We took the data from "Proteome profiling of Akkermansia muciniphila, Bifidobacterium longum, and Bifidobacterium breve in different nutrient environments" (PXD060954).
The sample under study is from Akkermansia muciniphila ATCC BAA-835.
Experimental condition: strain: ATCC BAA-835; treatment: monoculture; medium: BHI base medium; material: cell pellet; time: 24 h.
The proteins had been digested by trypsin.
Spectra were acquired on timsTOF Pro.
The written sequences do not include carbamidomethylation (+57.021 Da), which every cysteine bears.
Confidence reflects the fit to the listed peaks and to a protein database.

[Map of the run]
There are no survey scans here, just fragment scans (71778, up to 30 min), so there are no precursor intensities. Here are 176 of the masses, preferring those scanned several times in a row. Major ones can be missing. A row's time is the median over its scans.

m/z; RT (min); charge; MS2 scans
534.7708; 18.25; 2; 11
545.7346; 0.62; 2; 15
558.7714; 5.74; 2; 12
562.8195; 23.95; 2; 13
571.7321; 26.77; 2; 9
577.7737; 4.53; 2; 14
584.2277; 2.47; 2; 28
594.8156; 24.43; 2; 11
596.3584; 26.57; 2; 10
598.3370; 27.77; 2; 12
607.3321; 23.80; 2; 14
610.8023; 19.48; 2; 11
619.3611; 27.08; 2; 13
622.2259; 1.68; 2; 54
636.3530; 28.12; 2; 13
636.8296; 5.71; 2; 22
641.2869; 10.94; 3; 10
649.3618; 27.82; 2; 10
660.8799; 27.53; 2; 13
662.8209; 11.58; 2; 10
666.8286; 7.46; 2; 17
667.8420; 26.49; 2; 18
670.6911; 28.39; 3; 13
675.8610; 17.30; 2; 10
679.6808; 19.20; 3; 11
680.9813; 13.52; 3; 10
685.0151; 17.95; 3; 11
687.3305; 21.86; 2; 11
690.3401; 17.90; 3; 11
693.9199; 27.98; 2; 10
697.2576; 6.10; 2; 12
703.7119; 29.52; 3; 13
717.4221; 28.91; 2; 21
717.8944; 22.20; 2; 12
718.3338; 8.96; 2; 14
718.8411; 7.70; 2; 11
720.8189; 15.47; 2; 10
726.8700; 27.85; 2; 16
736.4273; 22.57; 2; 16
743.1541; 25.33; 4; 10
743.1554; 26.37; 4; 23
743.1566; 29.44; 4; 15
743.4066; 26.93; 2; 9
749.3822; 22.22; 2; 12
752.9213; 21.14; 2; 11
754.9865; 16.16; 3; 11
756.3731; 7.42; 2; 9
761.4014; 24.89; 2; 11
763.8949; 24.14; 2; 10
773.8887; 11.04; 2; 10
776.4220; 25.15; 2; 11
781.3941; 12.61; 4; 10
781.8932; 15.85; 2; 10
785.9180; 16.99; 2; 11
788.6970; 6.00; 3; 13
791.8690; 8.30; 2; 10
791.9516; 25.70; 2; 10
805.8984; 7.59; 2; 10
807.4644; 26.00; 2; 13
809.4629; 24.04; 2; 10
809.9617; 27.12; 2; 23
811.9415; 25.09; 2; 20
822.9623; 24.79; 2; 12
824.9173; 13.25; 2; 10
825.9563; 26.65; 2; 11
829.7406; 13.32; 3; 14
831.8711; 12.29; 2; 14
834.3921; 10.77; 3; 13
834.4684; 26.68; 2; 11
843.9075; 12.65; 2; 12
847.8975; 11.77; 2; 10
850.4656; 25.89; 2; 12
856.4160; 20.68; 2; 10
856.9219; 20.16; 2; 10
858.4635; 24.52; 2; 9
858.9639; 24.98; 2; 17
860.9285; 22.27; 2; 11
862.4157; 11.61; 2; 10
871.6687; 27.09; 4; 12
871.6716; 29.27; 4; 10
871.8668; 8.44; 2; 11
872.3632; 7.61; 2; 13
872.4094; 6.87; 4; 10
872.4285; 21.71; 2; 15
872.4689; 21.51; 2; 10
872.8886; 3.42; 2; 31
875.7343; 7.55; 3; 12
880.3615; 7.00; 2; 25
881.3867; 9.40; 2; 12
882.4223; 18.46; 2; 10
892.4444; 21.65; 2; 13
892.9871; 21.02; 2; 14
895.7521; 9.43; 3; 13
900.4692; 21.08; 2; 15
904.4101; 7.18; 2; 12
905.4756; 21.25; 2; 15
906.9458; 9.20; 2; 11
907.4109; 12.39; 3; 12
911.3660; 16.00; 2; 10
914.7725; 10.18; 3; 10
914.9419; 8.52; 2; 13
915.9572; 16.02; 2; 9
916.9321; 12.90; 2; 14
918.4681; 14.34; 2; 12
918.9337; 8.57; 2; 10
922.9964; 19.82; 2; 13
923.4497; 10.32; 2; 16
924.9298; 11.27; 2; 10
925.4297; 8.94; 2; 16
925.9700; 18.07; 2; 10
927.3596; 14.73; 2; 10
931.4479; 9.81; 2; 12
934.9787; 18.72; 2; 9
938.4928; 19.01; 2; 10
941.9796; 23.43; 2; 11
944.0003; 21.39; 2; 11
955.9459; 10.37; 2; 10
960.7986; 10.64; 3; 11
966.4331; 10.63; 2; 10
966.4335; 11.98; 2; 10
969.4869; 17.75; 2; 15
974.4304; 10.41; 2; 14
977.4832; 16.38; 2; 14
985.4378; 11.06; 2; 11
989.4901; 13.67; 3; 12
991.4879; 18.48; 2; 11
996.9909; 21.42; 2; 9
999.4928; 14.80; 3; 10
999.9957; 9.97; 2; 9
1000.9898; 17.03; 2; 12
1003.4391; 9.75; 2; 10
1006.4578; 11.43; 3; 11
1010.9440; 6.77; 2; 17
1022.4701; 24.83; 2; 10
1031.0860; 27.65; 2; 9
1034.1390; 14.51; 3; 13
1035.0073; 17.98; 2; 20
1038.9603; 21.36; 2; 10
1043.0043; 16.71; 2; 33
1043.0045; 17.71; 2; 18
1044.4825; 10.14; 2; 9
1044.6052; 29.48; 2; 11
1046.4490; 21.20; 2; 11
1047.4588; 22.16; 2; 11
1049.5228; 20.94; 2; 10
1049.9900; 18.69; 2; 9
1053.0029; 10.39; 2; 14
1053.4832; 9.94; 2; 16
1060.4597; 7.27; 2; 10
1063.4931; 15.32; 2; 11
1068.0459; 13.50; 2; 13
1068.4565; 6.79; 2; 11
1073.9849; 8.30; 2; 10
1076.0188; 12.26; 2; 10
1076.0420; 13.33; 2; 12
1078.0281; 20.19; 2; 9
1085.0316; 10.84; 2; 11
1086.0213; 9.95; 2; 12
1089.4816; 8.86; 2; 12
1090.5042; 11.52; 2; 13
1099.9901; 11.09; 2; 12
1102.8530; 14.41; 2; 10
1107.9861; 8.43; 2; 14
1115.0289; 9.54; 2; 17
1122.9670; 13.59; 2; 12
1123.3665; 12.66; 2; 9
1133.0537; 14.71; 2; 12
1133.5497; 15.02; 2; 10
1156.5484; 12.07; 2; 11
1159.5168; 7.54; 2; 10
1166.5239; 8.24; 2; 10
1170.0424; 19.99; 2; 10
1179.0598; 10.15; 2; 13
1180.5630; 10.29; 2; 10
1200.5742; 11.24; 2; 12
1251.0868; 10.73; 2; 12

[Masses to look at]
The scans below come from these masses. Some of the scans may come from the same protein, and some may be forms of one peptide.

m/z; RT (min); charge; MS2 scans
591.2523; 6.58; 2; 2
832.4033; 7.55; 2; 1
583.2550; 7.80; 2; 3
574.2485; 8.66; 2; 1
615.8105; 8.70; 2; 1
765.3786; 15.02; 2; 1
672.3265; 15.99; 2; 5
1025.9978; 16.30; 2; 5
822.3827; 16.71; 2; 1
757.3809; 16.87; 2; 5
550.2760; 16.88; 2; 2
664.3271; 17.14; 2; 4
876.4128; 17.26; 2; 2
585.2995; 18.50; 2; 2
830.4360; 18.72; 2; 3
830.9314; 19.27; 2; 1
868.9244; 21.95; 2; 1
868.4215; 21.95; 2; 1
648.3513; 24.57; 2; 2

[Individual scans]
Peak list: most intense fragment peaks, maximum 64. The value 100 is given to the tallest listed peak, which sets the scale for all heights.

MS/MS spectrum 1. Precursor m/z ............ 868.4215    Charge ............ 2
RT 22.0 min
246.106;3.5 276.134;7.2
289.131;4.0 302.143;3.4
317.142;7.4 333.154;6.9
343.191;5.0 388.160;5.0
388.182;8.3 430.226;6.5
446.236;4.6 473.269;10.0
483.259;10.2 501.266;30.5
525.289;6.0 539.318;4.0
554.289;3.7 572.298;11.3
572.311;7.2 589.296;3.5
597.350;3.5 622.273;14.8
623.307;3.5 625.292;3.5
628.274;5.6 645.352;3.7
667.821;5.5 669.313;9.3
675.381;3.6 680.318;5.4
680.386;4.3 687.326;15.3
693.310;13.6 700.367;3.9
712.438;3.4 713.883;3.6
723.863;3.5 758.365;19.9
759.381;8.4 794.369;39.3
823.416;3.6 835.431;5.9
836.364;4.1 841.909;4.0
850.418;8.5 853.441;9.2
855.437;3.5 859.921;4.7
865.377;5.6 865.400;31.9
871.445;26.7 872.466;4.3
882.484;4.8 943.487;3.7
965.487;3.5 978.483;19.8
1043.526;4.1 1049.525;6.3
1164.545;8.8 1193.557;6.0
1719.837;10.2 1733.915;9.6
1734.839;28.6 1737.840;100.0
Peak labels:
y7 794.369
y8 865.400
b6 501.266
b10 871.445
b9 758.365
y9 978.483
b8 687.326
y5 622.273
y6 693.310
b7 572.298
b6-H2O 483.259
a6 473.269
b8-H2O 669.313
b10-H2O 853.441
y11 1164.545
b5 388.182
b4 317.142
y10 1049.525
int. AGCV 388.160
parent-NH3++ 859.921
b12 1043.526
y2-NH3 289.131
b7-H2O 554.289
b3 246.106
Proposed peptide: ASSAALADALATAGCVMR (very high, 99%)
From: FAD:protein FMN transferase (Amuc_1186, B2URC6)

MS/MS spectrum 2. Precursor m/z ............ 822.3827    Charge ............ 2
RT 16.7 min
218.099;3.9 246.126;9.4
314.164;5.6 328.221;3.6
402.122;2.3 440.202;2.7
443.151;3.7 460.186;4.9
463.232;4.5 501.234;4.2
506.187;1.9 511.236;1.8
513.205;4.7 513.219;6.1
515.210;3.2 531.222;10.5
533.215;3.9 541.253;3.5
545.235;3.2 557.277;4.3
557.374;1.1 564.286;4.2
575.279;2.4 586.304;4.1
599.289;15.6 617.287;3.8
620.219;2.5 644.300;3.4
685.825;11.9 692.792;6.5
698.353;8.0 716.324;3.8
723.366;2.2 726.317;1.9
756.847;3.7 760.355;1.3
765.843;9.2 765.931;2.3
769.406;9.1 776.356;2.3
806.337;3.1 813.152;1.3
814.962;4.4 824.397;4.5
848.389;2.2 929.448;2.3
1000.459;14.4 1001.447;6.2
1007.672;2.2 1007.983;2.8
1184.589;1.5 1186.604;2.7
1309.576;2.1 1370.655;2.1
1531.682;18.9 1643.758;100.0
Peak labels:
parent 1643.758
y4 599.289
y8 1000.459
y12++ 685.825
b5 531.222
a2 246.126
y13++ 765.843
y6 769.406
y5 698.353
b5-H2O 513.219
b4 460.186
y9++ 557.277
y13-H2O++ 756.847
b6 644.300
y7 929.448
y12 1370.655
y10 1184.589
Proposed peptide: ICGEALACAVHWEK (very high, 99%)
From: FAD:protein FMN transferase (Amuc_1186, B2URC6)

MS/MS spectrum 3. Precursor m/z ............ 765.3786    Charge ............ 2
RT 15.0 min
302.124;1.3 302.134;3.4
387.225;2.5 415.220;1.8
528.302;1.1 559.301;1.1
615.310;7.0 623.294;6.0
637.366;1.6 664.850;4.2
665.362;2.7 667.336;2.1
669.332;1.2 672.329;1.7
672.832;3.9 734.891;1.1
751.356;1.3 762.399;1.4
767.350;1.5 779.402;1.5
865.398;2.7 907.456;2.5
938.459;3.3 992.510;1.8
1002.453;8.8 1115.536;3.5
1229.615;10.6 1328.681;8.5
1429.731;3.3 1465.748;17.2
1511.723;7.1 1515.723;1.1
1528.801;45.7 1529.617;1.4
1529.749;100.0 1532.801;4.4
Peak labels:
parent 1529.749
y8 1002.453
y5 623.294
y9 1115.536
b3 302.134
y8-CH4SO 938.459
b6 665.362
y7 865.398
b8 907.456
a4 387.225
b4 415.220
y11++ 672.329
a6 637.366
b7 779.402
y6 751.356
y5-CH4SO 559.301
b5 528.302
Proposed peptide: SVDILHNQPFM[+15.9949]GR (high, 90%)
From: RNP-1 like RNA-binding protein (Amuc_0967, B2UQR4)

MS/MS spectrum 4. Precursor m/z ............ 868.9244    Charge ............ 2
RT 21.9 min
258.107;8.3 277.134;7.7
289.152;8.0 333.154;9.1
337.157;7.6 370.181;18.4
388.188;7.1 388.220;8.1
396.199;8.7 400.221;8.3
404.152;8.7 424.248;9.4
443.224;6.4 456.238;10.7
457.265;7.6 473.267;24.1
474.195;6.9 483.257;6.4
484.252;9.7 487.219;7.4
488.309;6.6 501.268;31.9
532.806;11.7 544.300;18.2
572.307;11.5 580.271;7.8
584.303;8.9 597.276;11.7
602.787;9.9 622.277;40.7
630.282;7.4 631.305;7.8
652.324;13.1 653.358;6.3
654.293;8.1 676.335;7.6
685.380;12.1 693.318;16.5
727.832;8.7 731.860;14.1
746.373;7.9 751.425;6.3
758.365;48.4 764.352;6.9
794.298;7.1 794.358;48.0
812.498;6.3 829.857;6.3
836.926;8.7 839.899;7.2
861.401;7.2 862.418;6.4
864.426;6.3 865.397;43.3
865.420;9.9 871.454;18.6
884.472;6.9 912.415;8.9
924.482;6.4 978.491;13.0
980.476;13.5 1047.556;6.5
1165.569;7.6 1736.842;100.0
Peak labels:
b9 758.365
y7 794.358
y8 865.397
y5 622.277
b6 501.268
b10 871.454
y6 693.318
y9 978.491
b7 572.307
int. ADA 258.107
b5 388.188
b6-H2O 483.257
b11-H2O 924.482
Proposed peptide: ASSAALADALATAGCVMR selected as M+1 (high, 90%)
From: FAD:protein FMN transferase (Amuc_1186, B2URC6)

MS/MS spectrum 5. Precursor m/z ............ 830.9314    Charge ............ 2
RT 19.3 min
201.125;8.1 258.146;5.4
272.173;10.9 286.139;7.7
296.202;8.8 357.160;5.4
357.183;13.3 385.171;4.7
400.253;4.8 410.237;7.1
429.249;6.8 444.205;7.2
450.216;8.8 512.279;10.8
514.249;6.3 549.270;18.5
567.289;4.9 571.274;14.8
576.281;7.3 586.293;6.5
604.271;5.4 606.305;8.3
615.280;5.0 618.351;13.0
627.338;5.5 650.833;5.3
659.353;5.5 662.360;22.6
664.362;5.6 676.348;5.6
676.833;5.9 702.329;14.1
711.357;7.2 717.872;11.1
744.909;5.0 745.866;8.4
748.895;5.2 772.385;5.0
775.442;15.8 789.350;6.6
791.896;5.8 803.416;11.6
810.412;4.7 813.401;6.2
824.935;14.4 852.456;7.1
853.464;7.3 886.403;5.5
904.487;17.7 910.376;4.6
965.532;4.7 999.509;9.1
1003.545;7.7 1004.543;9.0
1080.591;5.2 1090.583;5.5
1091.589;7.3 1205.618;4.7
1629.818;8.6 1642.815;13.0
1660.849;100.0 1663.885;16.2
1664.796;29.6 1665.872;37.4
Peak labels:
parent 1660.849
y5 662.360
y4 549.270
y7 904.487
y6 775.442
b6 571.274
b4 357.183
y2 272.173
b10 999.509
y8 M+1 1004.543
y13++ 745.866
y8 1003.545
int. GEV 286.139
y9 M+1 1091.589
y9 1090.583
b9 886.403
y10 1205.618
Proposed peptide: GIGEVN[+0.9840]SVEIIYNPR (very high, 99%)
From: RNP-1 like RNA-binding protein (Amuc_0967, B2UQR4)

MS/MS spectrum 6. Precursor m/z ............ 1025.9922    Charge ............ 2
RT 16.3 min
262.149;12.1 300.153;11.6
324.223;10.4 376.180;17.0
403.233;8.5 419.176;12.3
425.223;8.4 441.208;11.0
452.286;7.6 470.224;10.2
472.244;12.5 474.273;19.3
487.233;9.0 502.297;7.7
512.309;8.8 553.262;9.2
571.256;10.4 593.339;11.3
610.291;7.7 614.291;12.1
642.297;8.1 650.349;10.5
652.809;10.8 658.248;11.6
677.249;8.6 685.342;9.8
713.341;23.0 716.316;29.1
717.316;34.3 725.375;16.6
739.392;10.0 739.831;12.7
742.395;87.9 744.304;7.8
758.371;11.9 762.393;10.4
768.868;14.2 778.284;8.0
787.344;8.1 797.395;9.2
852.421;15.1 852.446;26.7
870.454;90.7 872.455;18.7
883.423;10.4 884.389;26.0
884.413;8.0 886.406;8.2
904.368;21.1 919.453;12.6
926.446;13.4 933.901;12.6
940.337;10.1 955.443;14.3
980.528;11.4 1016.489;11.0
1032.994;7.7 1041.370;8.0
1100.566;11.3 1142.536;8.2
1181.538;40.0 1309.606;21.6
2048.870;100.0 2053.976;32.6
Peak labels:
b8 870.454
b7 742.395
y11 1181.538
y6 716.316
b8-H2O 852.446
y12 1309.606
y9 955.443
b4 419.176
int. PQSQ 441.208
y7 787.344
y8 884.413
int. PLLQ 452.286
Proposed peptide: ETSTPLLQPEAPAPQSQEQ (high, 90%)
From: RNP-1 like RNA-binding protein (Amuc_0967, B2UQR4)

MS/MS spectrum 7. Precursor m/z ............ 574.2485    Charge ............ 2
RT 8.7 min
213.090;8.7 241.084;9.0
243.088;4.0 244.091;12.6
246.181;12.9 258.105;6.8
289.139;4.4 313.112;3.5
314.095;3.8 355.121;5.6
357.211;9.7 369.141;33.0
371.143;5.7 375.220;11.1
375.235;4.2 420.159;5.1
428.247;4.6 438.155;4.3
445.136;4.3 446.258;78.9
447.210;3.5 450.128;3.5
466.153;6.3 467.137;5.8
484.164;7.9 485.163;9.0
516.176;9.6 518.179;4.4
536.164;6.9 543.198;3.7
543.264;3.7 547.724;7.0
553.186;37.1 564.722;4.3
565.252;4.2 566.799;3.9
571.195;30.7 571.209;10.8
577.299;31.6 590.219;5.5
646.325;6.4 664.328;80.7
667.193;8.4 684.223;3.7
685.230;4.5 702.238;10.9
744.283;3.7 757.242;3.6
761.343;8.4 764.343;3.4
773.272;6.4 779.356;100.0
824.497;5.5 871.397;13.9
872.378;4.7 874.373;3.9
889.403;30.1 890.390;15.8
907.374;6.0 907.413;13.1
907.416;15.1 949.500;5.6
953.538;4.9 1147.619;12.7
Peak labels:
y7 779.356
y6 664.328
y4 446.258
b5-H2O 553.186
b3 369.141
y5 577.299
b5 571.195
y8-H2O 889.403
y8-NH3 890.390
y8 907.416
y2 246.181
int. QD 244.091
y3 375.220
b6 702.238
y3-H2O 357.211
b2 241.084
y7-H2O 761.343
b4 484.164
int. EQ 258.105
y6-H2O 646.325
b7 773.272
b4-H2O 466.153
b4-NH3 467.137
y4-H2O 428.247
b6-H2O 684.223
a5 543.198
Proposed peptide: [-18.0106]-EEQDSMAEVK (moderate, 75%)
From: RNP-1 like RNA-binding protein (Amuc_0967, B2UQR4), if the peptide is right

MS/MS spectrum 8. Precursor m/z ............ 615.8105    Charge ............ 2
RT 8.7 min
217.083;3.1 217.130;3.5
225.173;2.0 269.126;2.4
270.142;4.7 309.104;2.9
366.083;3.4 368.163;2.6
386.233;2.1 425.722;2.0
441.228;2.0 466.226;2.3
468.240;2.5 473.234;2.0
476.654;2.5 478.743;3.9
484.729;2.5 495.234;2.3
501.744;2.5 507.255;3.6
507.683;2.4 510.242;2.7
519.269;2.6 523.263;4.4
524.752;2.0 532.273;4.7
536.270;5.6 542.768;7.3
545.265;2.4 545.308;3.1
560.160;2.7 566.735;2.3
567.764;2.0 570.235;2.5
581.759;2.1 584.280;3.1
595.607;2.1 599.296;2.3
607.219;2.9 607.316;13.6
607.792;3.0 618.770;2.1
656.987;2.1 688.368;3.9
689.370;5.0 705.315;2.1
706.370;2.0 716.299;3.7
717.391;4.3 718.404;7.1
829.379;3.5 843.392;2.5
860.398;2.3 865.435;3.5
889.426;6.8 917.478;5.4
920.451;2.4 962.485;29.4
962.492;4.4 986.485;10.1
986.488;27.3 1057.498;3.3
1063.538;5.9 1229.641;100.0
Peak labels:
y9 986.488
y8 889.426
y6 688.368
Proposed peptide: MIPSNPQTQSK (low, 55%)
From: Acyltransferase 3 domain-containing protein (Amuc_0449, B2UNH5), if the peptide is right

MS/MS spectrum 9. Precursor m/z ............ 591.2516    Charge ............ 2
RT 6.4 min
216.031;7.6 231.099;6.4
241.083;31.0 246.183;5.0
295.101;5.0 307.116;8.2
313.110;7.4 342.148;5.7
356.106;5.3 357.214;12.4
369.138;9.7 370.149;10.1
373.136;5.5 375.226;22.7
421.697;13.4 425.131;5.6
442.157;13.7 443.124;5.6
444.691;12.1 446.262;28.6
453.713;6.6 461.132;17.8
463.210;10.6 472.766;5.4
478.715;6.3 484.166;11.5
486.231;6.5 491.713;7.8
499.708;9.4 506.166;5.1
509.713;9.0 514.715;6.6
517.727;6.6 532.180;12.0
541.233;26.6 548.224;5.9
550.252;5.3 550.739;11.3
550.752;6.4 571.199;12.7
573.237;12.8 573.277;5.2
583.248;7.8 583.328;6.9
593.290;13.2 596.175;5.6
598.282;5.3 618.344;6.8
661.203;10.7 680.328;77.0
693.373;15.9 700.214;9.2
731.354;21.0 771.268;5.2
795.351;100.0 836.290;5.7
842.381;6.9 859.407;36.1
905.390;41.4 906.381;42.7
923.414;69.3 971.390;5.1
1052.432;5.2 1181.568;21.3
Peak labels:
y7 795.351
y6 680.328
y8 923.414
y8-NH3 906.381
y8-H2O 905.390
b2-H2O 241.083
y4 446.262
y3 375.226
y7-CH4SO 731.354
y5 593.290
b5-H2O 571.199
y3-H2O 357.214
b4-H2O 484.166
b3-H2O 369.138
y9-H2O++ 517.727
a2 231.099
int. EQD 373.136
b9-CH4SO 971.390
y2 246.183
Proposed peptide: EEQDSM[+15.9949]AEVK (very high, 99%)
From: RNP-1 like RNA-binding protein (Amuc_0967, B2UQR4)

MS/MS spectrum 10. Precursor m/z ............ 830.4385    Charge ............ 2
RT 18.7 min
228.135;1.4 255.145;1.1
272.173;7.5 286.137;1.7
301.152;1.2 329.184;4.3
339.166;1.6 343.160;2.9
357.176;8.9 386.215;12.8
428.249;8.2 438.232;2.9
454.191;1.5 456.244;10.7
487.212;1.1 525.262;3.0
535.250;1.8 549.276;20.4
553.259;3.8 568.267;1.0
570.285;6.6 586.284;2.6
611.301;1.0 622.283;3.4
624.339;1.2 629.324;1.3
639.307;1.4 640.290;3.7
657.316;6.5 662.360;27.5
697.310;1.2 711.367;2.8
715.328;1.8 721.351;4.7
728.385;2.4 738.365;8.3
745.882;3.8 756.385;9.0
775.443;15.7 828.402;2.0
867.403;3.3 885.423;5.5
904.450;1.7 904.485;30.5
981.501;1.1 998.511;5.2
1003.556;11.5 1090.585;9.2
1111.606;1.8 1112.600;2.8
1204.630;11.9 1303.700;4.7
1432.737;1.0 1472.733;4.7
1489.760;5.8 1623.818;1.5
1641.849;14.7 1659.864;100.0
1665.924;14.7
Relative to scan 5, the neutral mass is about 0.99 Da lighter. Shared peaks include scan 5's b4, y2, y4, y5, y6, y7, y8 and y9. Moved by the same mass: scan 5's b6 to 570.285, b9 to 885.423, b10 to 998.511, y10 to 1204.630.
Peak labels:
parent 1659.864
y7 904.485
y5 662.360
y4 549.276
y6 775.443
y3 386.215
y10 1204.630
y8 1003.556
b5 456.244
y9 1090.585
b8 756.385
b4 357.176
a5 428.249
y2 272.173
b6 570.285
b7 657.316
y13 1489.760
b9 885.423
b10 998.511
y13-NH3 1472.733
y11 1303.700
a4 329.184
b6-NH3 553.259
b7-NH3 640.290
b5-H2O 438.232
int. EVN 343.160
b11 1111.606
int. GEV 286.137
b4-H2O 339.166
b7-H2O 639.307
b3 228.135
a7 629.324
int. VNS 301.152
y2-NH3 255.145
y12 1432.737
Proposed peptide: GIGEVNSVEIIYNPR (very high, 99%)
From: RNP-1 like RNA-binding protein (Amuc_0967, B2UQR4)

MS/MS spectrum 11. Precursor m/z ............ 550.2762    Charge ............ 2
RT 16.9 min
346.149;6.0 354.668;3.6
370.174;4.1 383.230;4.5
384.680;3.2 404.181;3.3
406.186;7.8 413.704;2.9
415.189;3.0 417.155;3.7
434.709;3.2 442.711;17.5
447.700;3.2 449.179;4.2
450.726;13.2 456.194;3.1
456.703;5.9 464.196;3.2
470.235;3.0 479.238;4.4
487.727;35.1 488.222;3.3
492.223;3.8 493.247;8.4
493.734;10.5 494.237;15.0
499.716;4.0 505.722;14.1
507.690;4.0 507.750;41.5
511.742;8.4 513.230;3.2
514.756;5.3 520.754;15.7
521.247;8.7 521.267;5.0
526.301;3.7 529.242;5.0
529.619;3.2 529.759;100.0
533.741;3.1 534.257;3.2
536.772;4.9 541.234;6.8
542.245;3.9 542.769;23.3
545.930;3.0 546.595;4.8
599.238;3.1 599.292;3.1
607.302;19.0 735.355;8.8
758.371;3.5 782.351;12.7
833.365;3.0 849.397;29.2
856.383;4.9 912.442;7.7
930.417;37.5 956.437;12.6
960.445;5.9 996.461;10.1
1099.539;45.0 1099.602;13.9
Peak labels:
parent 1099.539
y7 849.397
y5 607.302
y8++ 493.734
y6 735.355
b4 493.247
y3-NH3 346.149
b7++ 434.709
Proposed peptide: LHNQPFMGR (moderate, 65%)
From: RNP-1 like RNA-binding protein (Amuc_0967, B2UQR4), if the peptide is right

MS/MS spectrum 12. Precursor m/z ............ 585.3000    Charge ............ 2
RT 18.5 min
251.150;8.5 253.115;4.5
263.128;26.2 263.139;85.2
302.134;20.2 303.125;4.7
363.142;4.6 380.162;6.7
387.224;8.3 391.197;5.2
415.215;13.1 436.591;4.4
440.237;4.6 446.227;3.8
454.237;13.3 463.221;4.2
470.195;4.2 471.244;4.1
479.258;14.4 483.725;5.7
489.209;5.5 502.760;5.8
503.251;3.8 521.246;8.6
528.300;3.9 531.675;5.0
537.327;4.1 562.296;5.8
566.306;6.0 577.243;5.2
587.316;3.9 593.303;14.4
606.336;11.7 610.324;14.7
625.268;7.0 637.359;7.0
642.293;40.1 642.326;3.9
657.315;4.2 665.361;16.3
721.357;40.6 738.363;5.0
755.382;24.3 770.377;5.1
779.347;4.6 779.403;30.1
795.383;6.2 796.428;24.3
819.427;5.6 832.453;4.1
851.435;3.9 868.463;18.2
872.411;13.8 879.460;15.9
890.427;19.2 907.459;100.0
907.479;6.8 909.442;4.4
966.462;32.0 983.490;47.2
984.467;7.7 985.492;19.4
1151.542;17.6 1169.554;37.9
Relative to scan 3, the neutral mass is about 360.16 Da lighter. Recurring here: scan 3's b3, b4, b5, b6, b7 and b8. Shifted by that mass: scan 3's y5 to 263.139 (y2 here), y6 to 391.197 (y3 here), y8 to 642.293 (y5 here), y9 to 755.382 (y6 here).
Peak labels:
b8 907.459
y2 263.139
y8 983.490
y5 642.293
y8-NH3 966.462
b7 779.403
y6 755.382
b3 302.134
b8-NH3 890.427
y7 868.463
b6 665.361
a8 879.460
int. DILH 479.258
b8++ 454.237
b4 415.215
int. LH 251.150
a4 387.224
y5-NH3 625.268
b9++ 502.760
y3 391.197
b5 528.300
y7-NH3 851.435
Proposed peptide: SVDILHNQPF (very high, 99%)
From: RNP-1 like RNA-binding protein (Amuc_0967, B2UQR4)

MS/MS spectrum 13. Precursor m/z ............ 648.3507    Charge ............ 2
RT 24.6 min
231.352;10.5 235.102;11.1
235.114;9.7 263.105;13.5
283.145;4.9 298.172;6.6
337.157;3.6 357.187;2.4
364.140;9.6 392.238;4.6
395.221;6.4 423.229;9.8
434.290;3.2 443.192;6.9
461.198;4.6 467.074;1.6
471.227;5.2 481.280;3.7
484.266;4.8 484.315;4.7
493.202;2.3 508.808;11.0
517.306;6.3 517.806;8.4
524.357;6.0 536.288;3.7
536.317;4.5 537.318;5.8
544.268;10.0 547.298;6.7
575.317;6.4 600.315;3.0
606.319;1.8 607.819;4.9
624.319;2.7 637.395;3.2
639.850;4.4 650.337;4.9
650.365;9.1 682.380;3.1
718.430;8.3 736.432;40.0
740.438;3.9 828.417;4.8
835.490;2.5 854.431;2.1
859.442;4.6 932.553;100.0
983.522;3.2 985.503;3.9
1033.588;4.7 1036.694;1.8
Peak labels:
y8 932.553
y6 736.432
b2 263.105
y3 423.229
y6-H2O 718.430
b4-H2O 443.192
y9++ 517.306
y9 1033.588
b4 461.198
y4 536.317
parent-NH3++ 639.850
y7 835.490
Proposed peptide: DFTPVTVLFTR (very high, 99%)
From: EamA domain-containing protein (Amuc_1029, B2UQX0)

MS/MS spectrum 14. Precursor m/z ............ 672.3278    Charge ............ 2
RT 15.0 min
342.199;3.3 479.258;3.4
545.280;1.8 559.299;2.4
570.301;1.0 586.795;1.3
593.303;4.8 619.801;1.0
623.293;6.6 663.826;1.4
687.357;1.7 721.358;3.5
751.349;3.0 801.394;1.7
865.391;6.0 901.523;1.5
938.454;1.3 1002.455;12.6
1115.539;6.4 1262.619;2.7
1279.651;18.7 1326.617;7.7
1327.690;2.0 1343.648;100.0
Relative to scan 3, the neutral mass is about 186.10 Da lighter. Shared peaks include scan 3's y5, y6, y7, y8 and y9. Moved by the same mass: scan 3's b5 to 342.199 (b3 here), b6 to 479.258 (b4 here), b7 to 593.303 (b5 here), b8 to 721.358 (b6 here).
Peak labels:
parent 1343.648
y8 1002.455
y5 623.293
y9 1115.539
y7 865.391
b5 593.303
b6 721.358
b4 479.258
b3 342.199
y6 751.349
y5-CH4SO 559.299
y6-CH4SO 687.357
b7-NH3 801.394
y8-CH4SO 938.454
Proposed peptide: DILHNQPFM[+15.9949]GR (high, 95%)
From: RNP-1 like RNA-binding protein (Amuc_0967, B2UQR4)

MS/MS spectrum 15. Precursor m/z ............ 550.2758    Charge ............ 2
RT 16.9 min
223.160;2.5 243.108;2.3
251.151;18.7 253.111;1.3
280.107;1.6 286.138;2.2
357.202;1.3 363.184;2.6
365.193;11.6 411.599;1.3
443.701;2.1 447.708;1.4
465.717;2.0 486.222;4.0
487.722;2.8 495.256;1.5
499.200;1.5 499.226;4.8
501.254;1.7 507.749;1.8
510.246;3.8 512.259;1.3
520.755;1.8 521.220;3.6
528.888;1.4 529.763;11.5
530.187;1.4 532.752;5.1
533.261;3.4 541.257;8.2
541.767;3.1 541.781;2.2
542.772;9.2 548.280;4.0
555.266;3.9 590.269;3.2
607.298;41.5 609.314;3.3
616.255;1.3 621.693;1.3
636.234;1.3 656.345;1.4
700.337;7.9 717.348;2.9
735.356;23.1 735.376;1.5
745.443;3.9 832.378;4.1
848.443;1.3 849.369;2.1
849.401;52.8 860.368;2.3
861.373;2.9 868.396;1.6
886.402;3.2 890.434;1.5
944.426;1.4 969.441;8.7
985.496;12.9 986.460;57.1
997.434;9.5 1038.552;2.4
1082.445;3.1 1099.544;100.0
Peak labels:
parent 1099.544
y8 986.460
y7 849.401
y5 607.298
y6 735.356
b2 251.151
b3 365.193
y8-NH3 969.441
y7-NH3 832.378
y4 510.246
y5-NH3 590.269
parent-NH3++ 541.767
y3 363.184
a2 223.160
int. NQ 243.108
b7 868.396
Proposed peptide: LHNQPFMGR (very high, 99%)
From: RNP-1 like RNA-binding protein (Amuc_0967, B2UQR4)

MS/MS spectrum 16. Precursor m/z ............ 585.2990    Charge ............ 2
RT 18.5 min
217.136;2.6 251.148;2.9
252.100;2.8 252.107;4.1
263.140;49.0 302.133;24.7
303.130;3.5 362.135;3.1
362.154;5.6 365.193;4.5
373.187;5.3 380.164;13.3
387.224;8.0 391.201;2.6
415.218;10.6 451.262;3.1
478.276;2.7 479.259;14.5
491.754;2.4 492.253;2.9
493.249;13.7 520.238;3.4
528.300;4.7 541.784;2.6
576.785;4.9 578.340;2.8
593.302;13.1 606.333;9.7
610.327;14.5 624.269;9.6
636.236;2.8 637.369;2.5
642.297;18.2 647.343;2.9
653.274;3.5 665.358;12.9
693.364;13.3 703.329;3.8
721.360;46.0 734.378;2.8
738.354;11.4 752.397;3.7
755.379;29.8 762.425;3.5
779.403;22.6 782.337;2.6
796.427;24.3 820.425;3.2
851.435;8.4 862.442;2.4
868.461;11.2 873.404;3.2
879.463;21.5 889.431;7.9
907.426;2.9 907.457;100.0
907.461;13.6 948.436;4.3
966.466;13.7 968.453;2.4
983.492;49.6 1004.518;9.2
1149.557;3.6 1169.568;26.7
Same precursor as scan 12 and at about the same time. Shared peaks include that scan's b7, b8, y2, y3, y5, y6, y7 and y8.
Peak labels:
y8 983.492
y2 263.140
y6 755.379
b3 302.133
b7 779.403
a8 879.463
y5 642.297
int. DILH 479.259
y8-NH3 966.466
int. LHNQ 493.249
b8 907.461
int. HNQ 380.164
b6 665.358
y6-NH3 738.354
y7 868.461
b4 415.218
b9 1004.518
y7-NH3 851.435
a4 387.224
y3-H2O 373.187
parent-NH3++ 576.785
b5 528.300
int. LHN 365.193
int. HN 252.107
int. LH 251.148
y8++ 492.253
b6-H2O 647.343
int. ILHN 478.276
y3 391.201
y9++ 541.784
a6 637.369
Proposed peptide: SVDILHNQPF (very high, 99%)
From: RNP-1 like RNA-binding protein (Amuc_0967, B2UQR4)

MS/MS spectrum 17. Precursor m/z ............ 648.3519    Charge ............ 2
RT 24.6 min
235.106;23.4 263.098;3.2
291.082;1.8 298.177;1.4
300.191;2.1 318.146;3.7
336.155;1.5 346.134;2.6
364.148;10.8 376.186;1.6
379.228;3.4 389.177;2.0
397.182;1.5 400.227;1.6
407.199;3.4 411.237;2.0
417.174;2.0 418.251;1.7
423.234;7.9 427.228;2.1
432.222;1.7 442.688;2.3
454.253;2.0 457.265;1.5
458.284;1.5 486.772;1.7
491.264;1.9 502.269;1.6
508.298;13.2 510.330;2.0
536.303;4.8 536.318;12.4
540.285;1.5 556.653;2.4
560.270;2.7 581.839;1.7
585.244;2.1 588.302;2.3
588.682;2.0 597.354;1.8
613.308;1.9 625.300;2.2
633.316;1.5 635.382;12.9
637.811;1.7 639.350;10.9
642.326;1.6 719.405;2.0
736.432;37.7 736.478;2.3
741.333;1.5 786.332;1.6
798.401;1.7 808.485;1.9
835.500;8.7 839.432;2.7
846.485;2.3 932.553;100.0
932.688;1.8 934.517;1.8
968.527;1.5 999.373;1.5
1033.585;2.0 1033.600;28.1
Same precursor as scan 13 and at about the same time. Shared peaks include scan 13's y3, y4, y6, y7, y8 and y9.
Peak labels:
y8 932.553
y6 736.432
y9 1033.600
a2 235.106
y9-H2O++ 508.298
y5 635.382
y4 536.318
parent-H2O++ 639.350
b3 364.148
y7 835.500
y3 423.234
b5 560.270
int. VTV 300.191
int. PVTVL 510.330
y6-NH3 719.405
y7++ 418.251
a3 336.155
int. TPV 298.177
Proposed peptide: DFTPVTVLFTR (very high, 99%)
From: EamA domain-containing protein (Amuc_1029, B2UQX0)

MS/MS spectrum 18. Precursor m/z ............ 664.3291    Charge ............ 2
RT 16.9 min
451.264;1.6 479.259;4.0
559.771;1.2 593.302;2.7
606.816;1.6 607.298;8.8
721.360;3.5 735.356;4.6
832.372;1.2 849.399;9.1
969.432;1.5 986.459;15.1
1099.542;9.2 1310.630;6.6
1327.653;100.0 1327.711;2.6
Relative to scan 14, the neutral mass is about 16.00 Da lighter. Shared peaks include that scan's b4, b5 and b6. Shifted by that mass: scan 14's y5 to 607.298, y6 to 735.356, y7 to 849.399, y8 to 986.459, y9 to 1099.542.
Peak labels:
parent 1327.653
y8 986.459
y9 1099.542
y7 849.399
y5 607.298
y6 735.356
b4 479.259
b6 721.360
b5 593.302
a4 451.264
y10++ 606.816
y8-NH3 969.432
y7-NH3 832.372
Proposed peptide: DILHNQPFMGR (very high, 99%)
From: RNP-1 like RNA-binding protein (Amuc_0967, B2UQR4)

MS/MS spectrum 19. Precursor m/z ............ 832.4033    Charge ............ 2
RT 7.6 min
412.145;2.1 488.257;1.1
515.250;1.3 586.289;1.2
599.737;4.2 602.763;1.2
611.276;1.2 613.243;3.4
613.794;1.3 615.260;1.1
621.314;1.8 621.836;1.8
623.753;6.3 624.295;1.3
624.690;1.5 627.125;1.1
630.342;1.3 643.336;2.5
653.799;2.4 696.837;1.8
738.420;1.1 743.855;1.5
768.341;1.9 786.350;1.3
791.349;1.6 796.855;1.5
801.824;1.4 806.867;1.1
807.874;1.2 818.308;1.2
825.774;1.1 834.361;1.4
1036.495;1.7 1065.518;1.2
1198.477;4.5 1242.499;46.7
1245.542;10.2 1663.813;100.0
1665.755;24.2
Peak labels: no assignments
Proposed peptide: no reliable match

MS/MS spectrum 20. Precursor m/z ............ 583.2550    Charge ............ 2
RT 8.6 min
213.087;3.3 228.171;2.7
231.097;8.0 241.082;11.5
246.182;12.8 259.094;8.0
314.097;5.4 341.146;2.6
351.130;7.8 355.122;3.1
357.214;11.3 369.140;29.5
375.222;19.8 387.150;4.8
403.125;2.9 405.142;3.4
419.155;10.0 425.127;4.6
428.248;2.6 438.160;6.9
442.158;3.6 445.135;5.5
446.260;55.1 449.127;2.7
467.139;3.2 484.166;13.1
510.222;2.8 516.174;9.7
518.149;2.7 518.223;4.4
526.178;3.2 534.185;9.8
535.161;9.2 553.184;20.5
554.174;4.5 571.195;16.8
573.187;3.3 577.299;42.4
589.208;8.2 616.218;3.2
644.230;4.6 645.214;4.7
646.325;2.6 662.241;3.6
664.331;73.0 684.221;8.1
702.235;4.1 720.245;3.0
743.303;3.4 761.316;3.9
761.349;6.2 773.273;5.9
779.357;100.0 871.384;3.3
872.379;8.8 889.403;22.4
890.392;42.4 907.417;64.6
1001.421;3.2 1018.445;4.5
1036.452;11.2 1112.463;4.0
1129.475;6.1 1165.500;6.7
Relative to scan 9, this peptide measures about 15.99 Da lighter. The peaks in common include that scan's y2, y3 and y4. Shifted by that mass: that scan's y5 to 577.299, y6 to 664.331, y7 to 779.357, y8 to 907.417.
Peak labels:
y7 779.357
y6 664.331
y8 907.417
y4 446.260
y8-NH3 890.392
y5 577.299
b3-H2O 369.140
y8-H2O 889.403
y3 375.222
b5-H2O 571.195
b4-H2O 484.166
y2 246.182
b2-H2O 241.082
y3-H2O 357.214
y9 1036.452
int. SMAE 419.155
b5 589.208
b2 259.094
a2 231.097
parent 1165.500
y7-H2O 761.349
b7-H2O 773.273
b3 387.150
y9-H2O 1018.445
b6-H2O 702.235
int. DSMA 405.142
b6 720.245
y9-NH3++ 510.222
y2-H2O 228.171
y6-H2O 646.325
y4-H2O 428.248
Proposed peptide: EEQDSMAEVK (very high, 99%)
From: RNP-1 like RNA-binding protein (Amuc_0967, B2UQR4)

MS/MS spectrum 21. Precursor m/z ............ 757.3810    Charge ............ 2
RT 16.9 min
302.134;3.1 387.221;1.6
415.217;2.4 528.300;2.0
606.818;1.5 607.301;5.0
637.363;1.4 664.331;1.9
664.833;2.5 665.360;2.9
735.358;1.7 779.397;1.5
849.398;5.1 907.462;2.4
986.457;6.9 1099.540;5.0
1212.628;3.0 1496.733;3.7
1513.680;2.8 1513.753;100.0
Compared with scan 3, this peptide measures about 16.00 Da lighter. The peaks in common include that scan's b3, b4, b5, b6, b7 and b8. Moved by the same mass: scan 3's y5 to 607.301, y6 to 735.358, y7 to 849.398, y8 to 986.457, y9 to 1099.540.
Peak labels:
parent 1513.753
y8 986.457
y7 849.398
y5 607.301
y9 1099.540
b3 302.134
y10 1212.628
b6 665.360
y11++ M+1 664.833
b4 415.217
b8 907.462
b5 528.300
y11++ 664.331
y6 735.358
a4 387.221
y10++ 606.818
b7 779.397
a6 637.363
Proposed peptide: SVDILHNQPFMGR (very high, 99%)
From: RNP-1 like RNA-binding protein (Amuc_0967, B2UQR4)

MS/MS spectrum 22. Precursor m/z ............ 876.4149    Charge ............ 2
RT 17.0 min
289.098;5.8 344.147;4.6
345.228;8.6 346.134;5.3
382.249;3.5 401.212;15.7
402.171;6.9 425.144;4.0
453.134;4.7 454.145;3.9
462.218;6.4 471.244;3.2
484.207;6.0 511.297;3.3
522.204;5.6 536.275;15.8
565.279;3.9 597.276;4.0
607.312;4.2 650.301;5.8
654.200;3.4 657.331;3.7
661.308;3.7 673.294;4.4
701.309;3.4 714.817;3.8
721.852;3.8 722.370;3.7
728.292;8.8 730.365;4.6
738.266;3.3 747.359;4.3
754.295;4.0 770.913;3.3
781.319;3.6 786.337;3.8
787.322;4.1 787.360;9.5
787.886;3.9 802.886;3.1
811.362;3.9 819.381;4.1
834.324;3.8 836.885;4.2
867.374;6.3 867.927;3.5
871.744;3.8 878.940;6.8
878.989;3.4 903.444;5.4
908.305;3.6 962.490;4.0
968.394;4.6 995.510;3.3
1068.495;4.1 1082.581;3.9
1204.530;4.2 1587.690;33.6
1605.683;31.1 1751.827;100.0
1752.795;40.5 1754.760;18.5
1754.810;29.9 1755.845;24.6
Peak labels: no assignments
Proposed peptide: no reliable match

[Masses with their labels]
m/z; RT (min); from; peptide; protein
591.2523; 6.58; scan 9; EEQDSM[+15.9949]AEVK; RNP-1 like RNA-binding protein (B2UQR4)
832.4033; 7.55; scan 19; unassigned; -
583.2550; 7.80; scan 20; EEQDSMAEVK; RNP-1 like RNA-binding protein (B2UQR4)
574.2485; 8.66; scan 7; [-18.0106]-EEQDSMAEVK (uncertain); RNP-1 like RNA-binding protein (B2UQR4), if the peptide is right
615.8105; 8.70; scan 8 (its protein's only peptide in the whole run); MIPSNPQTQSK (uncertain); Acyltransferase 3 domain-containing protein (B2UNH5), if the peptide is right (rests on one peptide)
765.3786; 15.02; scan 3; SVDILHNQPFM[+15.9949]GR; RNP-1 like RNA-binding protein (B2UQR4)
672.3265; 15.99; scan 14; DILHNQPFM[+15.9949]GR; RNP-1 like RNA-binding protein (B2UQR4)
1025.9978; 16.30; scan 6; ETSTPLLQPEAPAPQSQEQ; RNP-1 like RNA-binding protein (B2UQR4)
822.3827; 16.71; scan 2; ICGEALACAVHWEK; FAD:protein FMN transferase (B2URC6)
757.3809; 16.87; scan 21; SVDILHNQPFMGR; RNP-1 like RNA-binding protein (B2UQR4)
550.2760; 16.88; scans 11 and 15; LHNQPFMGR; RNP-1 like RNA-binding protein (B2UQR4)
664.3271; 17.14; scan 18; DILHNQPFMGR; RNP-1 like RNA-binding protein (B2UQR4)
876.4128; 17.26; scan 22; unassigned; -
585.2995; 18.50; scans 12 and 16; SVDILHNQPF; RNP-1 like RNA-binding protein (B2UQR4)
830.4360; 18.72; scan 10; GIGEVNSVEIIYNPR; RNP-1 like RNA-binding protein (B2UQR4)
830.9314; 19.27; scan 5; GIGEVN[+0.9840]SVEIIYNPR; RNP-1 like RNA-binding protein (B2UQR4)
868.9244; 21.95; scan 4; ASSAALADALATAGCVMR selected as M+1; FAD:protein FMN transferase (B2URC6)
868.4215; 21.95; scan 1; ASSAALADALATAGCVMR; FAD:protein FMN transferase (B2URC6)
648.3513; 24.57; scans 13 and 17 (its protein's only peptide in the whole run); DFTPVTVLFTR; EamA domain-containing protein (B2UQX0) (rests on one peptide)

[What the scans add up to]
- Scans 1, 2 and 4: 2 peptides of FAD:protein FMN transferase (Amuc_1186, B2URC6). These scans cover residues 23-36 and 243-260 of its 314 residues.
- Scans 3, 5, 6, 9, 10, 12, 14, 15, 16, 18, 20 and 21: 7 peptides of RNP-1 like RNA-binding protein (Amuc_0967, B2UQR4). These scans cover residues 121-135, 156-168 and 193-221 of its 221 residues. Scans 7 and 11 may belong here too.